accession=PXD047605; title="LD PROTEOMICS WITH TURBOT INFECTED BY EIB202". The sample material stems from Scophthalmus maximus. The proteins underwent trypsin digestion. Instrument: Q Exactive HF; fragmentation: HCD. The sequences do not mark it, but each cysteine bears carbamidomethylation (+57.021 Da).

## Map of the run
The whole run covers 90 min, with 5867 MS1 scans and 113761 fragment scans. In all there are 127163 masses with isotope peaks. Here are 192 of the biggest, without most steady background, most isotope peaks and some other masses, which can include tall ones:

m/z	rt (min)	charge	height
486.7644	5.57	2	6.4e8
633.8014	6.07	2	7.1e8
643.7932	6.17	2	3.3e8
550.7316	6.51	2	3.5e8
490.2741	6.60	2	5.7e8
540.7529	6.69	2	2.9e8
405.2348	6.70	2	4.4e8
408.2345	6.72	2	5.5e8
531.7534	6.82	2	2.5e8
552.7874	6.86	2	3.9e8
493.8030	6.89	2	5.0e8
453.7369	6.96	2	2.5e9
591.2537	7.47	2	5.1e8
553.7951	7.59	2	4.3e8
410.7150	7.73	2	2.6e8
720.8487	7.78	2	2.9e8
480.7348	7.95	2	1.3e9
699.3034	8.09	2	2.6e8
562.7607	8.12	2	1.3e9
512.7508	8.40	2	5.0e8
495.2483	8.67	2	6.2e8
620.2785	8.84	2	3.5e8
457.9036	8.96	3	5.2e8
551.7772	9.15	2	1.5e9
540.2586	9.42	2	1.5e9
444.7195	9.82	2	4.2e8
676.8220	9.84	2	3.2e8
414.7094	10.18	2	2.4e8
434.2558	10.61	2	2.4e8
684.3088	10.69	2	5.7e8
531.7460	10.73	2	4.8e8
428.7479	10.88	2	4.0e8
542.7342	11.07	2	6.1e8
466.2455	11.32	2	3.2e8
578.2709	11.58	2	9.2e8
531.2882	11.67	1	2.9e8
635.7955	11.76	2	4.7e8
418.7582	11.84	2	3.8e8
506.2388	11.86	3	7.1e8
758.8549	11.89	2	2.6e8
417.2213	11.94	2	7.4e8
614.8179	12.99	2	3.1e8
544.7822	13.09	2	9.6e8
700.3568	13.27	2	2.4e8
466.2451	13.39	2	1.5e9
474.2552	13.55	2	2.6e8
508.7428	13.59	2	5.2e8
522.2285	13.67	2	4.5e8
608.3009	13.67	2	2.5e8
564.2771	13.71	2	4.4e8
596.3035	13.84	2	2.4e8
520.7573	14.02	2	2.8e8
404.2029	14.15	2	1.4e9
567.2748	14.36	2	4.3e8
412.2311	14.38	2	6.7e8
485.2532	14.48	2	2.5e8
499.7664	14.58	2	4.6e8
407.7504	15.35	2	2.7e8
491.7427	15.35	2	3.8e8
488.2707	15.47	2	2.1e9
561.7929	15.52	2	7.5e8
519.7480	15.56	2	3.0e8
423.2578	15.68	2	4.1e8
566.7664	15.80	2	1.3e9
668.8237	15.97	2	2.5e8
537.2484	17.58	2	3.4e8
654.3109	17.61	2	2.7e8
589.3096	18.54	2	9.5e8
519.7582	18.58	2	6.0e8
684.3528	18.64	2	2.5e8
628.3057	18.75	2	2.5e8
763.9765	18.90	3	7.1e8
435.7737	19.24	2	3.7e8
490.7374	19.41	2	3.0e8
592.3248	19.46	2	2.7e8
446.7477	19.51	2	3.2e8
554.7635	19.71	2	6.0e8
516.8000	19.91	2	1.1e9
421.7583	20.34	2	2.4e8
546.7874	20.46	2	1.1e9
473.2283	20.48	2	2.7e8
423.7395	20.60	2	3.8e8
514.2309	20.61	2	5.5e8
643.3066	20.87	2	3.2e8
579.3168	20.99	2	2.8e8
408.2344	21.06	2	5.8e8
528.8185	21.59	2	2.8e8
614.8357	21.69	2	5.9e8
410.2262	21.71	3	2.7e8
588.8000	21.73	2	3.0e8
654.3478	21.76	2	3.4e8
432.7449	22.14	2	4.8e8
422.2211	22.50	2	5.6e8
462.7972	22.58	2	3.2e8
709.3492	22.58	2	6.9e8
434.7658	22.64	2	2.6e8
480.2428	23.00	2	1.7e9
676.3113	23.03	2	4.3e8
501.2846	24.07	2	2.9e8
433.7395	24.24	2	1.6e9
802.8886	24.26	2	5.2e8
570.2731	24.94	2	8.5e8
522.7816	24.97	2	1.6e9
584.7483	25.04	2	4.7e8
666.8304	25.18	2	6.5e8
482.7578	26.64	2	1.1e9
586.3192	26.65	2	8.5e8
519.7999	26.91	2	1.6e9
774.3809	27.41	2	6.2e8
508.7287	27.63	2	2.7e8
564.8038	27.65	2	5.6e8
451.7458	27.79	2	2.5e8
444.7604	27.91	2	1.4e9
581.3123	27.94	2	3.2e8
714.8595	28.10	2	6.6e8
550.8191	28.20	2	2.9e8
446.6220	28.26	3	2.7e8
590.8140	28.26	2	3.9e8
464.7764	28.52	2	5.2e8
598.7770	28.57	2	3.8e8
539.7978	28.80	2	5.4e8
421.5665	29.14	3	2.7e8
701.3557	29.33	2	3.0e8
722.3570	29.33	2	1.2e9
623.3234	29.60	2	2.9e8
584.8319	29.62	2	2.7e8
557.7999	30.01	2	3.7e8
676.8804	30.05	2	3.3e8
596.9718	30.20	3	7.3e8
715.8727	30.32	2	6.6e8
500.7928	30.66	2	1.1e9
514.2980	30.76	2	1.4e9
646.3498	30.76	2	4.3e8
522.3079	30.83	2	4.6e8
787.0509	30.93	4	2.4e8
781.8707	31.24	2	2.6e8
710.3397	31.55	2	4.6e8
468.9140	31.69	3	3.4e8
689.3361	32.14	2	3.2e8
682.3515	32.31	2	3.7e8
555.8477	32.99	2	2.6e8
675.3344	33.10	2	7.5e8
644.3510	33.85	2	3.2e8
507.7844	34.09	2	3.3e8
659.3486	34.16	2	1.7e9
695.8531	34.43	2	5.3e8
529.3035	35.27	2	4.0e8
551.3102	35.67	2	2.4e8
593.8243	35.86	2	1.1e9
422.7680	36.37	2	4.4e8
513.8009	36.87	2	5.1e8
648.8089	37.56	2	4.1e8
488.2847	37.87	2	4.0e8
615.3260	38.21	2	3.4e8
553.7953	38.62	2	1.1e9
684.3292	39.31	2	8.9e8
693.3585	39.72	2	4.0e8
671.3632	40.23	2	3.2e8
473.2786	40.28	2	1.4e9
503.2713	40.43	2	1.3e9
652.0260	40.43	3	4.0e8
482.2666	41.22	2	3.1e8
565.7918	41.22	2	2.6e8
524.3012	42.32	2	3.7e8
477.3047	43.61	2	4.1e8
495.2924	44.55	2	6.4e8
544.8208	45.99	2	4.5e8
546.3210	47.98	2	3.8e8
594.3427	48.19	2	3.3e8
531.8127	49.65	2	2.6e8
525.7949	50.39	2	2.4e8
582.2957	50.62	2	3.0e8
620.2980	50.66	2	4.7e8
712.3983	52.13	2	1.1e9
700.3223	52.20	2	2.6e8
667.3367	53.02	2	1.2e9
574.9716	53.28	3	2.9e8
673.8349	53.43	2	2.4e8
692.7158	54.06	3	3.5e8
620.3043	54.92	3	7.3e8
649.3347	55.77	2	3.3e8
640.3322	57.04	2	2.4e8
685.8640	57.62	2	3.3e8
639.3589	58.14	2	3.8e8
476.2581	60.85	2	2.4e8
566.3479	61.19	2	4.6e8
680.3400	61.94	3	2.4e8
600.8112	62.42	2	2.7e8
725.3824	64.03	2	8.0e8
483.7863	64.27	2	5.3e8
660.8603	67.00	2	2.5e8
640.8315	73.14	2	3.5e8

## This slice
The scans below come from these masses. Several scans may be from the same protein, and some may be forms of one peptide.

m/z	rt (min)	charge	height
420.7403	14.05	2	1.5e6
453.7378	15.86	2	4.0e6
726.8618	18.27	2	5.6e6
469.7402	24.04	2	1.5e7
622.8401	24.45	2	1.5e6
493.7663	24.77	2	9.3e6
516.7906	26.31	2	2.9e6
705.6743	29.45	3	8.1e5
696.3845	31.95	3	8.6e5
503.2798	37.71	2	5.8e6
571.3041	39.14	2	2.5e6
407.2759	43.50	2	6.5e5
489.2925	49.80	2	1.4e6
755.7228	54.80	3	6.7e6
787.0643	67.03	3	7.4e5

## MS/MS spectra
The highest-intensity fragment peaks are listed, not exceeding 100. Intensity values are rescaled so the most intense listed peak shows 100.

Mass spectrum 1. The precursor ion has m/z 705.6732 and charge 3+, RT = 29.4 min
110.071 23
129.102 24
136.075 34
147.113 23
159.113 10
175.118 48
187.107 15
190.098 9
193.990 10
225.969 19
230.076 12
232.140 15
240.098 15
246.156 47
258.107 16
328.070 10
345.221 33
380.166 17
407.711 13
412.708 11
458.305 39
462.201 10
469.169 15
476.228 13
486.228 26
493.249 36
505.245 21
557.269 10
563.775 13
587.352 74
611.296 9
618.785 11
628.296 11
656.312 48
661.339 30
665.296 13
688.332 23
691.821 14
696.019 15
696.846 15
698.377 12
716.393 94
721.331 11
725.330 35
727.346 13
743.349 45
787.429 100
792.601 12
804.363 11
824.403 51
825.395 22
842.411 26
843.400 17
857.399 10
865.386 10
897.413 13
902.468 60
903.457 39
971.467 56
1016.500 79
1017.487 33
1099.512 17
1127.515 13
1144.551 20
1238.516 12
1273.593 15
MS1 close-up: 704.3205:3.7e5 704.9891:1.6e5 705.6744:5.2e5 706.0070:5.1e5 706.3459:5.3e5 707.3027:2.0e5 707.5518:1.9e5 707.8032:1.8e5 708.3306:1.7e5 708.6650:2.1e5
Peaks accounted for: 175.118 -> y1 +R; 246.156 -> y2 +A; 345.221 -> y3 +V; 458.305 -> y4 +L; 587.352 -> y5 +E; 716.393 -> y6 +E; 787.429 -> y7 +A; 902.468 -> y8 +D; 1016.500 -> y9 +N; 1144.551 -> y10 +Q; 1273.593 -> y11 +E; 380.166 -> b3 +NQH; 493.249 -> b4 +L; 656.312 -> b5 +Y; 743.349 -> b6 +S; 842.411 -> b7 +V; 971.467 -> b8 +E; 486.228 -> b8++; 1099.512 -> b9 +Q; 698.377 -> y6-H2O; 1127.515 -> y10-NH3; 563.775 -> y10-H2O++; 628.296 -> y11-H2O++; 476.228 -> b4-NH3; 725.330 -> b6-H2O; 824.403 -> b7-H2O; 825.395 -> b7-NH3; 412.708 -> b7-H2O++; 159.113 -> internal-SV-CO; 187.107 -> internal-SV; 230.076 -> internal-ND; 240.098 -> internal-EQ-H2O; 258.107 -> internal-EQ; 110.071 -> Imm-H; 136.075 -> Imm-Y
Top hit: NQHLYSVEQNDAEELVAR
ID confidence: 99%

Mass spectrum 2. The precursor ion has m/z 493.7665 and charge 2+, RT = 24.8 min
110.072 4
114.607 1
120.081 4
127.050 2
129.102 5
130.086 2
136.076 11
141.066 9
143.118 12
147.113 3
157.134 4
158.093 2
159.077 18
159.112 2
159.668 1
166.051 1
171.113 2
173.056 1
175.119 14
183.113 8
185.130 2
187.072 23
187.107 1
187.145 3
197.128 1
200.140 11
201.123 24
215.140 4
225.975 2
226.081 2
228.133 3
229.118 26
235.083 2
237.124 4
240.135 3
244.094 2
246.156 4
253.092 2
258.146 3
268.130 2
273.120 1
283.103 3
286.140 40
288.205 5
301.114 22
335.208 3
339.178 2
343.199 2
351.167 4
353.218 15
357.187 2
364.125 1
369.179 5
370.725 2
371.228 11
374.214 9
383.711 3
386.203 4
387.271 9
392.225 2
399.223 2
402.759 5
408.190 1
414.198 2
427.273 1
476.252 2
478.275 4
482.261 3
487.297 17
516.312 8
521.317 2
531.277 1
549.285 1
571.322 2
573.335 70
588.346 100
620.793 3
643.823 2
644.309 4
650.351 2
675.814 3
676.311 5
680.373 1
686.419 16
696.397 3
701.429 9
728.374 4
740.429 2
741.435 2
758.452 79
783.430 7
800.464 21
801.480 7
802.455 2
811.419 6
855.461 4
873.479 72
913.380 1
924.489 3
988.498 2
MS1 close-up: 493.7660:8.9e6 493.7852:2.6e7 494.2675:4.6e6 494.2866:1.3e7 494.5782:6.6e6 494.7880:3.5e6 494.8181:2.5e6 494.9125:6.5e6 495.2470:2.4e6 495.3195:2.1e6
Peaks accounted for: 175.119 -> y1 +R; 288.205 -> y2 +L; 387.271 -> y3 +V; 516.312 -> y4 +E; 573.335 -> y5 +G; 686.419 -> y6 +L; 800.464 -> y7 +N; 187.072 -> b2 +GE; 301.114 -> b3 +N; 414.198 -> b4 +L; 158.093 -> y1-NH3; 783.430 -> y7-NH3; 392.225 -> y7-NH3++; 283.103 -> b3-H2O; 159.077 -> a2; 273.120 -> a3; 386.203 -> a4
Top hit: GENLGEVLR
ID confidence: 99%
Looks chimeric with: IDGITIQAR, charge 2, m/z 493.78; its peaks: 229.118 -> b2; 246.156 -> y2; 286.140 -> b3; 374.214 -> y3; 399.223 -> b4; 487.297 -> y4; 588.346 -> y5; 701.429 -> y6; 758.452 -> y7; 873.479 -> y8

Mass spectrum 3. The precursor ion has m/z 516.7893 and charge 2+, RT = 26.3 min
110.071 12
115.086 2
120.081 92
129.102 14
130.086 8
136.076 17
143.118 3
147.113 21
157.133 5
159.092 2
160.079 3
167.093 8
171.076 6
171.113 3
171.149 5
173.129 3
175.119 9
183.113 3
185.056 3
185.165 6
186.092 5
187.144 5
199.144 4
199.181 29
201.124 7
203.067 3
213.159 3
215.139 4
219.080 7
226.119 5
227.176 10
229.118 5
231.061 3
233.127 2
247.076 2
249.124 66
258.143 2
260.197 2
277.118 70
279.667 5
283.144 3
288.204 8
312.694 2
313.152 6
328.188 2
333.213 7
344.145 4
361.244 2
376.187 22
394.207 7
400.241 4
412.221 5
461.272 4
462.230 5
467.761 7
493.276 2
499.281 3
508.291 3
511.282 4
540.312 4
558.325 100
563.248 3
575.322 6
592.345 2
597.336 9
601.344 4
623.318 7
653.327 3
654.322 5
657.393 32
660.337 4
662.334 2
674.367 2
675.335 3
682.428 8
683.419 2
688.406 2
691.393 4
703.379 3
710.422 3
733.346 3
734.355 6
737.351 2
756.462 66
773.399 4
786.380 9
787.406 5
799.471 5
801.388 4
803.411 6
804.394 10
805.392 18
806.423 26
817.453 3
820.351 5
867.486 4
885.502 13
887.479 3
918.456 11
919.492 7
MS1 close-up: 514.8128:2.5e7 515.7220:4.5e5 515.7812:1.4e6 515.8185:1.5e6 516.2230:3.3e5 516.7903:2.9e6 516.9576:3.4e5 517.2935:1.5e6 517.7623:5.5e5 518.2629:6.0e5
Peaks accounted for: 147.113 -> y1 +K; 333.213 -> y3 +SV; 461.272 -> y4 +Q; 558.325 -> y5 +P; 279.667 -> y5++; 657.393 -> y6 +V; 756.462 -> y7 +V; 885.502 -> y8 +E; 277.118 -> b2 +FE; 376.187 -> b3 +V; 787.406 -> b7; 129.102 -> y1-H2O; 130.086 -> y1-NH3; 540.312 -> y5-H2O; 867.486 -> y8-H2O; 249.124 -> a2; 171.149 -> internal-VV-CO; 199.144 -> internal-VV; 201.124 -> internal-EV-CO; 226.119 -> internal-PQ; 229.118 -> internal-EV; 313.152 -> internal-PQS; 328.188 -> internal-EVV; 412.221 -> internal-VPQS; 120.081 -> Imm-F
Top hit: FEVVPQSVK
ID confidence: 99%

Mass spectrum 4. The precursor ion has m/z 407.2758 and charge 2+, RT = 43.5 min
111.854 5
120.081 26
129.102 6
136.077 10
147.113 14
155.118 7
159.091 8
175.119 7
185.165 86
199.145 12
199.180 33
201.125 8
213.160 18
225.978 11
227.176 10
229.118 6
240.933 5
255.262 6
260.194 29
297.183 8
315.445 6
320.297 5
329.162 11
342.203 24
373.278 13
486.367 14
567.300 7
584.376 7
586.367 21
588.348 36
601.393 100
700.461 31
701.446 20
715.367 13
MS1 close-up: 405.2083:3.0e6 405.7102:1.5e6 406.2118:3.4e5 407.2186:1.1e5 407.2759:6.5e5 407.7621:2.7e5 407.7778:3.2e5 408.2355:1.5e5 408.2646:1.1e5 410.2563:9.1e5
Peaks accounted for: 147.113 -> y1 +K; 260.194 -> y2 +I; 373.278 -> y3 +L; 486.367 -> y4 +L; 601.393 -> y5 +D; 700.461 -> y6 +V; 213.160 -> b2 +LV; 129.102 -> y1-H2O; 185.165 -> a2; 199.180 -> internal-LL-CO; 201.125 -> internal-DL-CO; 227.176 -> internal-LL; 229.118 -> internal-DL; 342.203 -> internal-DLL
Top hit: LVDLLIK
ID confidence: 90%

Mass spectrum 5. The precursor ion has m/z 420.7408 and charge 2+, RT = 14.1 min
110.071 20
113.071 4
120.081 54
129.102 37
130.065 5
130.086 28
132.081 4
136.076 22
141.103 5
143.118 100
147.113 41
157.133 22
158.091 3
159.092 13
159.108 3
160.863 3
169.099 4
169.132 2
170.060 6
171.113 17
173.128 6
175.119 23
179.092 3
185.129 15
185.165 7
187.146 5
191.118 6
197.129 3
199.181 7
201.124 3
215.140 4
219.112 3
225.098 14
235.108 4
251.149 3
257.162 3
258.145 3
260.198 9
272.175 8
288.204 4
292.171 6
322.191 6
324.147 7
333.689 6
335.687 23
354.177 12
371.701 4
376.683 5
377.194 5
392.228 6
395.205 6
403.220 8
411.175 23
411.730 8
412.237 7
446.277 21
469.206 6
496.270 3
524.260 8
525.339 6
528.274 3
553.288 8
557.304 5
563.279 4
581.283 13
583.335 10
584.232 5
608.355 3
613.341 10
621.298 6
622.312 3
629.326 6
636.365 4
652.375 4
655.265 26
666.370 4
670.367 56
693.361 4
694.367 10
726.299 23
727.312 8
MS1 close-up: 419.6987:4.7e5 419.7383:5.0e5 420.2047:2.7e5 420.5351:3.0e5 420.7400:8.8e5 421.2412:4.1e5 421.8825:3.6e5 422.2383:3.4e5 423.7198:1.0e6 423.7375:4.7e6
Peaks accounted for: 147.113 -> y1 +K; 260.198 -> y2 +I; 446.277 -> y3 +W; 583.335 -> y4 +H; 292.171 -> y4++; 670.367 -> y5 +S; 335.687 -> y5++; 392.228 -> y6++ +L; 171.113 -> b2 +GL; 258.145 -> b3 +S; 395.205 -> b4 +H; 581.283 -> b5 +W; 694.367 -> b6 +I; 129.102 -> y1-H2O; 130.086 -> y1-NH3; 377.194 -> b4-H2O; 143.118 -> a2; 553.288 -> a5; 666.370 -> a6; 173.128 -> internal-LS-CO; 201.124 -> internal-LS; 225.098 -> internal-SH; 324.147 -> internal-HW; 411.175 -> internal-SHW; 524.260 -> internal-LSHW; 110.071 -> Imm-H; 159.092 -> Imm-W
Top hit: GLSHWIK
ID confidence: 95%

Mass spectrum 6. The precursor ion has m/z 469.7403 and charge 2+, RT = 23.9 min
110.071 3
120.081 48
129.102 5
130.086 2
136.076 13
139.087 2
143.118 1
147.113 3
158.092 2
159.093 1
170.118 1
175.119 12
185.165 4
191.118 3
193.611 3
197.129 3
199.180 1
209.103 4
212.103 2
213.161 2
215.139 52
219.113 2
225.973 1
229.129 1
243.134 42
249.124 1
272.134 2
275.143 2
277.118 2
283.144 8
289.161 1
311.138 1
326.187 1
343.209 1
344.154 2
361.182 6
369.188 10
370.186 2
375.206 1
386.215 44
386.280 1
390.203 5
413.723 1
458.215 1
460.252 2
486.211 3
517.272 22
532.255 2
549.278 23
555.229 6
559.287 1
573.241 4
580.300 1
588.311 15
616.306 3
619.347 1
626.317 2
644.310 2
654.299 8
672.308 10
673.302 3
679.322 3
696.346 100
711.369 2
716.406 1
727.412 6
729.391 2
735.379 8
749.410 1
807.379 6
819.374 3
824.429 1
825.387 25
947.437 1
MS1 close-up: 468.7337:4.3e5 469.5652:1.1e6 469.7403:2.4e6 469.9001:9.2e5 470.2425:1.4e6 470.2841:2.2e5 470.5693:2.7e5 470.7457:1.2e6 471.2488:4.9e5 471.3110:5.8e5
Peaks accounted for: 175.119 -> y1 +R; 289.161 -> y2 +N; 386.215 -> y3 +P; 549.278 -> y4 +Y; 275.143 -> y4++; 696.346 -> y5 +F; 825.387 -> y6 +E; 243.134 -> b2 +LE; 390.203 -> b3 +F; 158.092 -> y1-NH3; 272.134 -> y2-NH3; 369.188 -> y3-NH3; 532.255 -> y4-NH3; 679.322 -> y5-NH3; 807.379 -> y6-H2O; 215.139 -> a2; 212.103 -> internal-PN; 249.124 -> internal-EF-CO; 277.118 -> internal-EF; 283.144 -> internal-FY-CO; 311.138 -> internal-FY; 120.081 -> Imm-F; 136.076 -> Imm-Y
Top hit: LEFYPNR
ID confidence: 99%

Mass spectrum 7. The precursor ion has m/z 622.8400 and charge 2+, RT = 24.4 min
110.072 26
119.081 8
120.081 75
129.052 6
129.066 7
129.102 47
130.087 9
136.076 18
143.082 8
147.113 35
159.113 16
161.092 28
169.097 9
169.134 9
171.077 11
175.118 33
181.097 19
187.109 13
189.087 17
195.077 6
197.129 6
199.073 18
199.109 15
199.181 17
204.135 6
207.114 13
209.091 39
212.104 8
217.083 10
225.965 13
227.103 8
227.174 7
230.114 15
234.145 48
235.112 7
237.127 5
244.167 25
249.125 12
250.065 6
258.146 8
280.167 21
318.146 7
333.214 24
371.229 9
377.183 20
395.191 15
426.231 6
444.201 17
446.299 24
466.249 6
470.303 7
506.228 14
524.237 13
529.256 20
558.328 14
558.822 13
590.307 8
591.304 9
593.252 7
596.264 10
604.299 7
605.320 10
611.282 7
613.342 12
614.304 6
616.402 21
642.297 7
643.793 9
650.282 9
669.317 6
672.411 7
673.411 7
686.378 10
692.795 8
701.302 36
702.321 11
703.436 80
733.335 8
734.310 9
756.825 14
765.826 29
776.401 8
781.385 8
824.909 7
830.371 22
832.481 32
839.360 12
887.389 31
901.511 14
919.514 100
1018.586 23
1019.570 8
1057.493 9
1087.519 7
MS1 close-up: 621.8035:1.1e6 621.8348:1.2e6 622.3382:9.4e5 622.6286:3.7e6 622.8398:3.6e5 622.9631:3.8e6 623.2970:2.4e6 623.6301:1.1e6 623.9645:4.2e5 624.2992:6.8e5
Peaks accounted for: 147.113 -> y1 +K; 234.145 -> y2 +S; 333.214 -> y3 +V; 446.299 -> y4 +L; 616.402 -> y6 +GI; 703.436 -> y7 +S; 832.481 -> y8 +E; 919.514 -> y9 +S; 1018.586 -> y10 +V; 227.103 -> b2 +EP; 129.102 -> y1-H2O; 130.087 -> y1-NH3; 209.091 -> b2-H2O; 395.191 -> b4-H2O; 524.237 -> b5-H2O; 199.109 -> a2; 258.146 -> internal-SGI; 371.229 -> internal-SGIL
Top hit: EPVSESGILVSK
ID confidence: 99%

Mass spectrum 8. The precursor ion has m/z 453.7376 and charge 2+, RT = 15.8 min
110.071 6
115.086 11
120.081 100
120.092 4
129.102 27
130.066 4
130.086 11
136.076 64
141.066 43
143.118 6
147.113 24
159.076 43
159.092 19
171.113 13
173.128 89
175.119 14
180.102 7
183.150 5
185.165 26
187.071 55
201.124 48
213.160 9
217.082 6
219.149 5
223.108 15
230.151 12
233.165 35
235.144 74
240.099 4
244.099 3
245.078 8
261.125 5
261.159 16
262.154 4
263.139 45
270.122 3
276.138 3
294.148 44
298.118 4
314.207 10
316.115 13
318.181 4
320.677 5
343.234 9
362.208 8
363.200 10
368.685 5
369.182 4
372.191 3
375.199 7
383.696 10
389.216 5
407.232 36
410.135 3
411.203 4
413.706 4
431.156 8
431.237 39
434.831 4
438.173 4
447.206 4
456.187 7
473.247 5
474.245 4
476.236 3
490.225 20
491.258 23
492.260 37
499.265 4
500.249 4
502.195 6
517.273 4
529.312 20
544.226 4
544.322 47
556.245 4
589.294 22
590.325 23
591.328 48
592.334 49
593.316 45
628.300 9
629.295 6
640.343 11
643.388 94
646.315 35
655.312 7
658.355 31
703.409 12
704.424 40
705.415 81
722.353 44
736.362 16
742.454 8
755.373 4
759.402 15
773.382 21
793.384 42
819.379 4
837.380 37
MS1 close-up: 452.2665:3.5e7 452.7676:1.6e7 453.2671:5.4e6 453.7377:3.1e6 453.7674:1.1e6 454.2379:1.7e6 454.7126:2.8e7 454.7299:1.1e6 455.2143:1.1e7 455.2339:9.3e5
Peaks accounted for: 147.113 -> y1 +K; 261.159 -> y2 +N; 375.199 -> y3 +N; 490.225 -> y4 +D; 589.294 -> y5 +V; 736.362 -> y6 +F; 368.685 -> y6++; 793.384 -> y7 +G; 171.113 -> b2 +LG; 318.181 -> b3 +F; 646.315 -> b6 +VDN; 129.102 -> y1-H2O; 130.086 -> y1-NH3; 629.295 -> b6-NH3; 143.118 -> a2; 120.081 -> Imm-F
Top hit: LGFVDNNK
ID confidence: 98%
Looks chimeric with: ADEWLM[Oxidation]K, charge 2, m/z 454.71; its peaks: 187.071 -> b2; 294.148 -> y2; 316.115 -> b3; 407.232 -> y3; 502.195 -> b4; 593.316 -> y4; 722.353 -> y5; 837.380 -> y6

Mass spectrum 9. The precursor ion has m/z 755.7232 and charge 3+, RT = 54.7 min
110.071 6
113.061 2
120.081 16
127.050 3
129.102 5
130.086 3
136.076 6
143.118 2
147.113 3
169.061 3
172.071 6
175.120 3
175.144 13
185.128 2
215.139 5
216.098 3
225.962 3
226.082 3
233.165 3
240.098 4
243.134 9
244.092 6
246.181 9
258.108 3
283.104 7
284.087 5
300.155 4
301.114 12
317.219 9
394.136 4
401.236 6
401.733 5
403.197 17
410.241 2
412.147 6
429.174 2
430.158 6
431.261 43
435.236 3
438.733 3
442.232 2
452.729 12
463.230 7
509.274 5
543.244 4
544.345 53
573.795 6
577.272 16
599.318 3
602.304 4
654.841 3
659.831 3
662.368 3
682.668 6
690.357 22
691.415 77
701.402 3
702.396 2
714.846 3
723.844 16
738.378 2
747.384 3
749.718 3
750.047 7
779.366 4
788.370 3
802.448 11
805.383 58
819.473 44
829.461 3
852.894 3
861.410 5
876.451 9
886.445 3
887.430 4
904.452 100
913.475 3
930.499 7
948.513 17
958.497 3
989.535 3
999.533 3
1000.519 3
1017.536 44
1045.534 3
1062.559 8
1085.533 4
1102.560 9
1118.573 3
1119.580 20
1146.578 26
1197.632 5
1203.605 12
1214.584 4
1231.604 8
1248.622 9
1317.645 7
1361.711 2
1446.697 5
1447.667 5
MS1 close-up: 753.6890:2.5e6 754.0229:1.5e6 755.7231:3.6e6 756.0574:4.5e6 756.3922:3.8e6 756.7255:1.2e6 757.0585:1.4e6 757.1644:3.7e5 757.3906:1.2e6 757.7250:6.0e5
Peaks accounted for: nothing assigned
Top hit: no confident match

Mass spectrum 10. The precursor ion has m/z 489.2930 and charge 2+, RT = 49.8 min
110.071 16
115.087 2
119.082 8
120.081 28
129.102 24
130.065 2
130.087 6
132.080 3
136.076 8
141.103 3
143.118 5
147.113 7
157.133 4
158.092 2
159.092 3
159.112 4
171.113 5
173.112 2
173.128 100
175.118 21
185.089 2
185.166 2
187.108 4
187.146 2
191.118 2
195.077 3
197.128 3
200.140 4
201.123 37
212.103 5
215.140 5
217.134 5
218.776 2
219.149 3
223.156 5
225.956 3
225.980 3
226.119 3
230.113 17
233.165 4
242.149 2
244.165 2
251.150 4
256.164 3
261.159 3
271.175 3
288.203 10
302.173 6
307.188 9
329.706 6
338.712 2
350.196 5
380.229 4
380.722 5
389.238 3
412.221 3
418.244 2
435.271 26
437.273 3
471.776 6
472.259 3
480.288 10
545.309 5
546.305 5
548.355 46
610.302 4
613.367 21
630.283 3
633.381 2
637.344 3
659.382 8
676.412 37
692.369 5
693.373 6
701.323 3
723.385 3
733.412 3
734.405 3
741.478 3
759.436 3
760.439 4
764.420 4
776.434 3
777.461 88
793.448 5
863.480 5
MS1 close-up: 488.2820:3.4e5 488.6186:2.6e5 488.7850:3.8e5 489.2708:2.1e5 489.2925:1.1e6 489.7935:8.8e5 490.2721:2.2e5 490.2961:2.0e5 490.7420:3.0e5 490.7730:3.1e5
Peaks accounted for: 175.118 -> y1 +R; 288.203 -> y2 +L; 435.271 -> y3 +F; 548.355 -> y4 +I; 676.412 -> y5 +Q; 338.712 -> y5++; 777.461 -> y6 +T; 389.238 -> y6++; 201.123 -> b2 +SL; 302.173 -> b3 +T; 158.092 -> y1-NH3; 271.175 -> y2-NH3; 418.244 -> y3-NH3; 659.382 -> y5-NH3; 760.439 -> y6-NH3; 380.229 -> y6-H2O++; 380.722 -> y6-NH3++; 412.221 -> b4-H2O; 173.128 -> a2; 480.288 -> precursor-H2O++; 187.146 -> internal-LT-CO; 197.128 -> internal-LT-H2O; 212.103 -> internal-TQ-H2O; 215.140 -> internal-LT; 230.113 -> internal-TQ; 233.165 -> internal-IF-CO; 242.149 -> internal-QI; 261.159 -> internal-IF; 120.081 -> Imm-F
Top hit: SLTQIFLR
ID confidence: 95%

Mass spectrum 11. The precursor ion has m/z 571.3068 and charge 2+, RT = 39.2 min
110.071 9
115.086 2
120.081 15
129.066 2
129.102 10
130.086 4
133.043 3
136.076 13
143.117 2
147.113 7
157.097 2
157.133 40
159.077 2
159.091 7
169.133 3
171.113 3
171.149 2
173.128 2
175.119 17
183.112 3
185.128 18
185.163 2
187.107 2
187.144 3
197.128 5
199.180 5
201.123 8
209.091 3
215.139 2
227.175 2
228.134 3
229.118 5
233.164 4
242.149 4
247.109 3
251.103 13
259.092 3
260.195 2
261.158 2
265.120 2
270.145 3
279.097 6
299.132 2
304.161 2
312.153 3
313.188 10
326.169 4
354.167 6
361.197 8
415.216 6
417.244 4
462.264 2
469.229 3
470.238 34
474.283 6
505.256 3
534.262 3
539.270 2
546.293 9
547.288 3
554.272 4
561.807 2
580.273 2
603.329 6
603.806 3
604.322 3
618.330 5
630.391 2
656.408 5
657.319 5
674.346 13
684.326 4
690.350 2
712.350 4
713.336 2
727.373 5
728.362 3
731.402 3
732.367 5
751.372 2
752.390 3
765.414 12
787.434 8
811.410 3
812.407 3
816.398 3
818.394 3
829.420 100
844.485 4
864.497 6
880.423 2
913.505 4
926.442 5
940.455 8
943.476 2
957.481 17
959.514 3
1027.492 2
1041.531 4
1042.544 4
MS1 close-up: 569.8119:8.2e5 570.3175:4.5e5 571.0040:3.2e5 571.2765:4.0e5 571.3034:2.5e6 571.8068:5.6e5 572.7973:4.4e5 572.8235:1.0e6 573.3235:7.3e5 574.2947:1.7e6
Peaks accounted for: 175.119 -> y1 +R; 361.197 -> y2 +W; 474.283 -> y3 +L; 603.329 -> y4 +E; 732.367 -> y5 +E; 829.420 -> y6 +P; 415.216 -> y6++; 957.481 -> y7 +Q; 185.128 -> b2 +AI; 313.188 -> b3 +Q; 811.410 -> y6-H2O; 940.455 -> y7-NH3; 470.238 -> y7-H2O++; 157.133 -> a2; 242.149 -> internal-IQ; 259.092 -> internal-EE; 469.229 -> internal-PEEL; 159.091 -> Imm-W
Top hit: AIQPEELWR
ID confidence: 99%

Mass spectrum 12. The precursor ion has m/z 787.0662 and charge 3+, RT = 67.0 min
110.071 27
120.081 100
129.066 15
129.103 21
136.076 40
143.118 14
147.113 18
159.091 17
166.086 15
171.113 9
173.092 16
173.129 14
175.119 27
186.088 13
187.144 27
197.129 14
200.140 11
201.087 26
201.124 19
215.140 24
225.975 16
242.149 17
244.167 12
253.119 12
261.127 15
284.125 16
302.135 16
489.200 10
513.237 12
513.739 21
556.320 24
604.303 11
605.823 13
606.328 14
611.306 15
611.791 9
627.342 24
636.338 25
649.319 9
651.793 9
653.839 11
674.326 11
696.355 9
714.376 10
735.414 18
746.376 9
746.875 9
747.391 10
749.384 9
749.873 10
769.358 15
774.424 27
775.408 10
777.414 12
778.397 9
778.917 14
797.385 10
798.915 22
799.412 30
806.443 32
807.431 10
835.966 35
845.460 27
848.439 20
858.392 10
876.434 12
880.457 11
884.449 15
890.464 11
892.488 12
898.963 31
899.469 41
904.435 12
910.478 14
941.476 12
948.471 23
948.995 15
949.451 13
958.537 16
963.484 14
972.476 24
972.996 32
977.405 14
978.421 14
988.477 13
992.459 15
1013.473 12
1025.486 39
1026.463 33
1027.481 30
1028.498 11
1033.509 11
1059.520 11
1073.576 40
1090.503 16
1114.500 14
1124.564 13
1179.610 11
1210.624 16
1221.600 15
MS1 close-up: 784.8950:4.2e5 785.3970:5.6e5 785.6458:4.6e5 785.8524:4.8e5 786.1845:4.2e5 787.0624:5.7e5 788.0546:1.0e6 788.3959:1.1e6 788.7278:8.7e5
Peaks accounted for: 175.119 -> y1 +R; 556.320 -> y5; 774.424 -> y7 +FA; 845.460 -> y8 +A; 958.537 -> y9 +I; 1073.576 -> y10 +D; 1210.624 -> y11 +H; 605.823 -> y11++; 798.915 -> y15++; 848.439 -> y16++ +V; 898.963 -> y17++ +T; 972.476 -> y18++ +M[Oxidation]; 201.087 -> b2 +AE; 302.135 -> b3 +T; 890.464 -> y17-NH3++; 963.484 -> y18-H2O++; 284.125 -> b3-H2O; 173.092 -> a2; 110.071 -> Imm-H; 120.081 -> Imm-F; 606.328 -> y11++ iso1; 799.412 -> y15++ iso1; 899.469 -> y17++ iso1
Top hit: AETLM[Oxidation]TVTDAVHDIAFAPNLGR selected as M+1
ID confidence: 99%

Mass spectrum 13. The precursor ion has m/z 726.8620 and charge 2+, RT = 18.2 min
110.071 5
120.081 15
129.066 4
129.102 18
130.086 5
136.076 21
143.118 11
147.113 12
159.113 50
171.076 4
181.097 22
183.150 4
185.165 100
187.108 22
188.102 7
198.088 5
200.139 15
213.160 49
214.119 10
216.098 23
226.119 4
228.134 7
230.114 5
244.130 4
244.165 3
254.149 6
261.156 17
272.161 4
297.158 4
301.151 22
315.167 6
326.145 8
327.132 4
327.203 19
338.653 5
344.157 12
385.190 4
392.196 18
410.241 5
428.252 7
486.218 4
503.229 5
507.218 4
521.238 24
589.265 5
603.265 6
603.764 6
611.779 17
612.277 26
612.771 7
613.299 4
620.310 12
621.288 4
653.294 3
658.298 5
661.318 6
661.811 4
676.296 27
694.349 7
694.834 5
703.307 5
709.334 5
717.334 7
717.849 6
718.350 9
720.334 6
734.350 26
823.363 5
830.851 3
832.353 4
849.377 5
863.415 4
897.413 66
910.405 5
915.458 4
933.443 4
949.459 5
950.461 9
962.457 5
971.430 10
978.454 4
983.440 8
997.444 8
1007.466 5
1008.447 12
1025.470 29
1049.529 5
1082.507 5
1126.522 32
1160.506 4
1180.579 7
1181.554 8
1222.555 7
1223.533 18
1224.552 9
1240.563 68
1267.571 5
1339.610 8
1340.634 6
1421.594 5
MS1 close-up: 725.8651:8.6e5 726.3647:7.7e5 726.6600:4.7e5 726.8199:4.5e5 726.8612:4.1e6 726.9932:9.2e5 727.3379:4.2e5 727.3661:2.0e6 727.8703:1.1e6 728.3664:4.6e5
Peaks accounted for: 147.113 -> y1 +K; 261.156 -> y2 +N; 392.196 -> y3 +M; 521.238 -> y4 +E; 620.310 -> y5 +V; 734.350 -> y6 +N; 897.413 -> y7 +Y; 1025.470 -> y8 +Q; 1126.522 -> y9 +T; 1240.563 -> y10 +N; 213.160 -> b2 +IV; 327.203 -> b3 +N; 428.252 -> b4 +T; 129.102 -> y1-H2O; 130.086 -> y1-NH3; 244.130 -> y2-NH3; 503.229 -> y4-H2O; 1007.466 -> y8-H2O; 1008.447 -> y8-NH3; 1222.555 -> y10-H2O; 1223.533 -> y10-NH3; 611.779 -> y10-H2O++; 612.277 -> y10-NH3++; 661.318 -> y11-H2O++; 661.811 -> y11-NH3++; 410.241 -> b4-H2O; 915.458 -> b8-NH3; 185.165 -> a2; 717.849 -> precursor-H2O++; 718.350 -> precursor-NH3++; 188.102 -> internal-NT-CO; 198.088 -> internal-NT-H2O; 214.119 -> internal-VN; 216.098 -> internal-NT; 230.114 -> internal-TQ; 297.158 -> internal-VNT-H2O; 315.167 -> internal-VNT; 326.145 -> internal-NTQ-H2O; 344.157 -> internal-NTQ; 507.218 -> internal-NTQY; 136.076 -> Imm-Y
Top hit: IVNTQYNVEMNK
ID confidence: 99%

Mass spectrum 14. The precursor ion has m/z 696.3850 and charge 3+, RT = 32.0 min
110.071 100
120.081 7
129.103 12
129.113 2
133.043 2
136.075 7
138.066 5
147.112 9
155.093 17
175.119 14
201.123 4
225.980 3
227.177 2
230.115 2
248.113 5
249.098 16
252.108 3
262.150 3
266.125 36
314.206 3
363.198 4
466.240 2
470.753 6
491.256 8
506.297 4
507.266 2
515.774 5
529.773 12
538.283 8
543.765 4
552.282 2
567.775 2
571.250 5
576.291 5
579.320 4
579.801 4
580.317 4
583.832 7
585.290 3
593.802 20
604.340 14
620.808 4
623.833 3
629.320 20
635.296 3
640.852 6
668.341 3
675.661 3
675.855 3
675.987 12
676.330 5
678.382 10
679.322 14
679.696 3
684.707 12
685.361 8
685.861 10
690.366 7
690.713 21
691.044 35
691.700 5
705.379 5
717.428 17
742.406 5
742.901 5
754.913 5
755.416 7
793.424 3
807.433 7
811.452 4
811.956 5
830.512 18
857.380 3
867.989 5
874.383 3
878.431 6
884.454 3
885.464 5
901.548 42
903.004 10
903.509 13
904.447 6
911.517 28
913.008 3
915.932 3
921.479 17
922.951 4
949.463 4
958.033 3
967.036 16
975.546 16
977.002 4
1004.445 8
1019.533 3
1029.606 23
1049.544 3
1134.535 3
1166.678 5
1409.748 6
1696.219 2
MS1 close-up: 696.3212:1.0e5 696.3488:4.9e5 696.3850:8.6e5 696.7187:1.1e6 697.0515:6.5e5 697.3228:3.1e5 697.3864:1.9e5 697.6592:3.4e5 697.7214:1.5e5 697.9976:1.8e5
Peaks accounted for: 175.119 -> y1 +R; 262.150 -> y2 +S; 363.198 -> y3 +T; 491.256 -> y4 +Q; 604.340 -> y5 +L; 717.428 -> y6 +L; 830.512 -> y7 +L; 901.548 -> y8 +A; 1029.606 -> y9 +Q; 1166.678 -> y10 +H; 583.832 -> y10++; 640.852 -> y11++ +N; 1409.748 -> y12 +E; 705.379 -> y12++; 754.913 -> y13++ +V; 811.452 -> y14++ +L; 867.989 -> y15++ +L; 911.517 -> y16++ +S; 975.546 -> y17++ +Q; 266.125 -> b2 +HQ; 466.240 -> b4 +SL; 579.320 -> b5 +L; 807.433 -> b7 +VE; 921.479 -> b8 +N; 529.773 -> b9++ +H; 593.802 -> b10++ +Q; 629.320 -> b11++ +A; 685.861 -> b12++ +L; 742.406 -> b13++ +L; 506.297 -> y9-H2O++; 903.004 -> y16-NH3++; 967.036 -> y17-NH3++; 248.113 -> b2-H2O; 249.098 -> b2-NH3; 904.447 -> b8-NH3; 585.290 -> b10-NH3++; 620.808 -> b11-NH3++; 690.713 -> precursor-NH3+++; 201.123 -> internal-SL; 227.177 -> internal-LL; 230.115 -> internal-QT; 252.108 -> internal-NH; 314.206 -> internal-SLL; 110.071 -> Imm-H; 129.113 -> Imm-R; 691.044 -> precursor-NH3+++ iso1; 742.901 -> b13++ iso1; 755.416 -> y13++ iso1; 811.956 -> y14++ iso1; 903.509 -> y16-NH3++ iso1
Top hit: HQSLLVENHQALLLQTSR
ID confidence: 99%

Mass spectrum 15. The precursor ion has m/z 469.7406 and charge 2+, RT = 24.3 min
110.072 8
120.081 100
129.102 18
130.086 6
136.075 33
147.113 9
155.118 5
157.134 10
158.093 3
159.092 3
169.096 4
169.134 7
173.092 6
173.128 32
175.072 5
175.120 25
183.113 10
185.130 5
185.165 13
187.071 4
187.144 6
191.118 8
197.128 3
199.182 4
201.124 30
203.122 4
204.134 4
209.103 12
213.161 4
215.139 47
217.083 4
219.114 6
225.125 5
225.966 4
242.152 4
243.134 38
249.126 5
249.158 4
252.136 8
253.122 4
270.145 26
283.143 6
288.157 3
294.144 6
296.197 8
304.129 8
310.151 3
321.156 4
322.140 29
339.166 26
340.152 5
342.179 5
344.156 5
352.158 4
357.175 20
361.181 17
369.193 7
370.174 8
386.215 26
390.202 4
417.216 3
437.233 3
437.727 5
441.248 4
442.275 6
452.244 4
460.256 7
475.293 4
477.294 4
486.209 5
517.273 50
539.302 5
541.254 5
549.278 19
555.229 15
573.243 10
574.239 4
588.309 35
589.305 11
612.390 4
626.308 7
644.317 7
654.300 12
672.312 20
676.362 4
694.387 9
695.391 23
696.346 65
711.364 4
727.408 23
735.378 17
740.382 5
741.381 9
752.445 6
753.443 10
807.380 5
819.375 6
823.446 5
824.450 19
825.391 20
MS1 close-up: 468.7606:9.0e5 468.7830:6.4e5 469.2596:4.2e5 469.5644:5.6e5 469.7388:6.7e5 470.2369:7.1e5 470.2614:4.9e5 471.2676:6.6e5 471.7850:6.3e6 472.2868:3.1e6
The same precursor as scan 6 and at about the same time. Shared peaks include that scan's b2, b3, y1, y3, y4, y5 and y6.
Peaks accounted for: 175.120 -> y1 +R; 386.215 -> y3 +PN; 549.278 -> y4 +Y; 696.346 -> y5 +F; 825.391 -> y6 +E; 243.134 -> b2 +LE; 390.202 -> b3 +F; 158.093 -> y1-NH3; 369.193 -> y3-NH3; 807.380 -> y6-H2O; 225.125 -> b2-H2O; 215.139 -> a2; 120.081 -> Imm-F; 136.075 -> Imm-Y
Top hit: LEFYPNR
ID confidence: 98%

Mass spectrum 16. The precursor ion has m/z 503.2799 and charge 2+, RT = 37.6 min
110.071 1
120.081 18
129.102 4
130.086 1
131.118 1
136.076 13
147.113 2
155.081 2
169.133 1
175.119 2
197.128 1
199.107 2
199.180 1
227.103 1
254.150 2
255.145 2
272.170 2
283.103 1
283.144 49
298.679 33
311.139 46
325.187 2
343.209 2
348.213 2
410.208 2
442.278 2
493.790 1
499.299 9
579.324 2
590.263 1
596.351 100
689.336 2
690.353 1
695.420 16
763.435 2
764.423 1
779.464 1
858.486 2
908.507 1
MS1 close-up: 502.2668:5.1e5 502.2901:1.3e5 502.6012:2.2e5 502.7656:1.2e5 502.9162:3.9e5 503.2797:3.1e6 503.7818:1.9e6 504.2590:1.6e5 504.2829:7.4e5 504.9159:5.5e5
Peaks accounted for: 175.119 -> y1 +R; 272.170 -> y2 +P; 343.209 -> y3 +A; 442.278 -> y4 +V; 499.299 -> y5 +G; 596.351 -> y6 +P; 298.679 -> y6++; 695.420 -> y7 +V; 348.213 -> y7++; 858.486 -> y8 +Y; 311.139 -> b2 +FY; 410.208 -> b3 +V; 255.145 -> y2-NH3; 579.324 -> y6-NH3; 283.144 -> a2; 155.081 -> internal-PG; 169.133 -> internal-VP-CO; 197.128 -> internal-VP; 254.150 -> internal-VPG; 325.187 -> internal-PGVA; 120.081 -> Imm-F; 136.076 -> Imm-Y
Top hit: FYVPGVAPR
ID confidence: 99%

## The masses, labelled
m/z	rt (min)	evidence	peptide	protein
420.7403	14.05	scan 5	GLSHWIK	Putative centrosomal protein of 192 kDa isoform 2 (A0A2U9AZS5)
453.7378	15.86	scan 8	LGFVDNNK	TM9SF4
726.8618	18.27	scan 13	IVNTQYNVEMNK	TM9SF4
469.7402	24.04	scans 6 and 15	LEFYPNR	TM9SF4
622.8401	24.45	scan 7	EPVSESGILVSK	CACNA2D1
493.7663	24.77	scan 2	GENLGEVLR	TM9SF4
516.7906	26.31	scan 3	FEVVPQSVK	TM9SF4
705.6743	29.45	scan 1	NQHLYSVEQNDAEELVAR	CACNA2D1
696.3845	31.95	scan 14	HQSLLVENHQALLLQTSR	Putative rab proteins geranylgeranyltransferase component A 1-like (A0A2U9B707)
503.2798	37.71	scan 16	FYVPGVAPR	TM9SF4
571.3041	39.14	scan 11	AIQPEELWR	Putative rab proteins geranylgeranyltransferase component A 1-like (A0A2U9B707)
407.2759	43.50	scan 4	LVDLLIK	Putative rab proteins geranylgeranyltransferase component A 1-like (A0A2U9B707)
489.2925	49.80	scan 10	SLTQIFLR	CACNA2D1
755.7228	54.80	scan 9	unknown	-
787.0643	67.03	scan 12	AETLM[Oxidation]TVTDAVHDIAFAPNLGR selected as M+1	Putative centrosomal protein of 192 kDa isoform 2 (A0A2U9AZS5)

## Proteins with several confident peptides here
- Scans 1, 7 and 10: 3 peptides of Calcium voltage-gated channel auxiliary subunit alpha2delta 1 (CACNA2D1, A0A8D2ZQY3). These scans cover residues 56-81 and 748-759 of its 1059 residues.
- Scans 2, 3, 6, 8, 13, 15 and 16: 6 peptides of Transmembrane 9 superfamily member (TM9SF4, A0A8D2ZFC2). These scans cover residues 62-70, 111-119, 123-134, 178-184, 208-215 and 246-254 of its 682 residues.
- Scans 4, 11 and 14: 3 peptides of Putative rab proteins geranylgeranyltransferase component A 1-like (SMAX5B_021501, A0A2U9B707). These scans cover residues 226-232, 649-657 and 705-722 of its 739 residues.
- Scans 5 and 12: 2 peptides of Putative centrosomal protein of 192 kDa isoform 2 (SMAX5B_020668, A0A2U9AZS5). These scans cover residues 99-105 and 212-233 of its 3175 residues.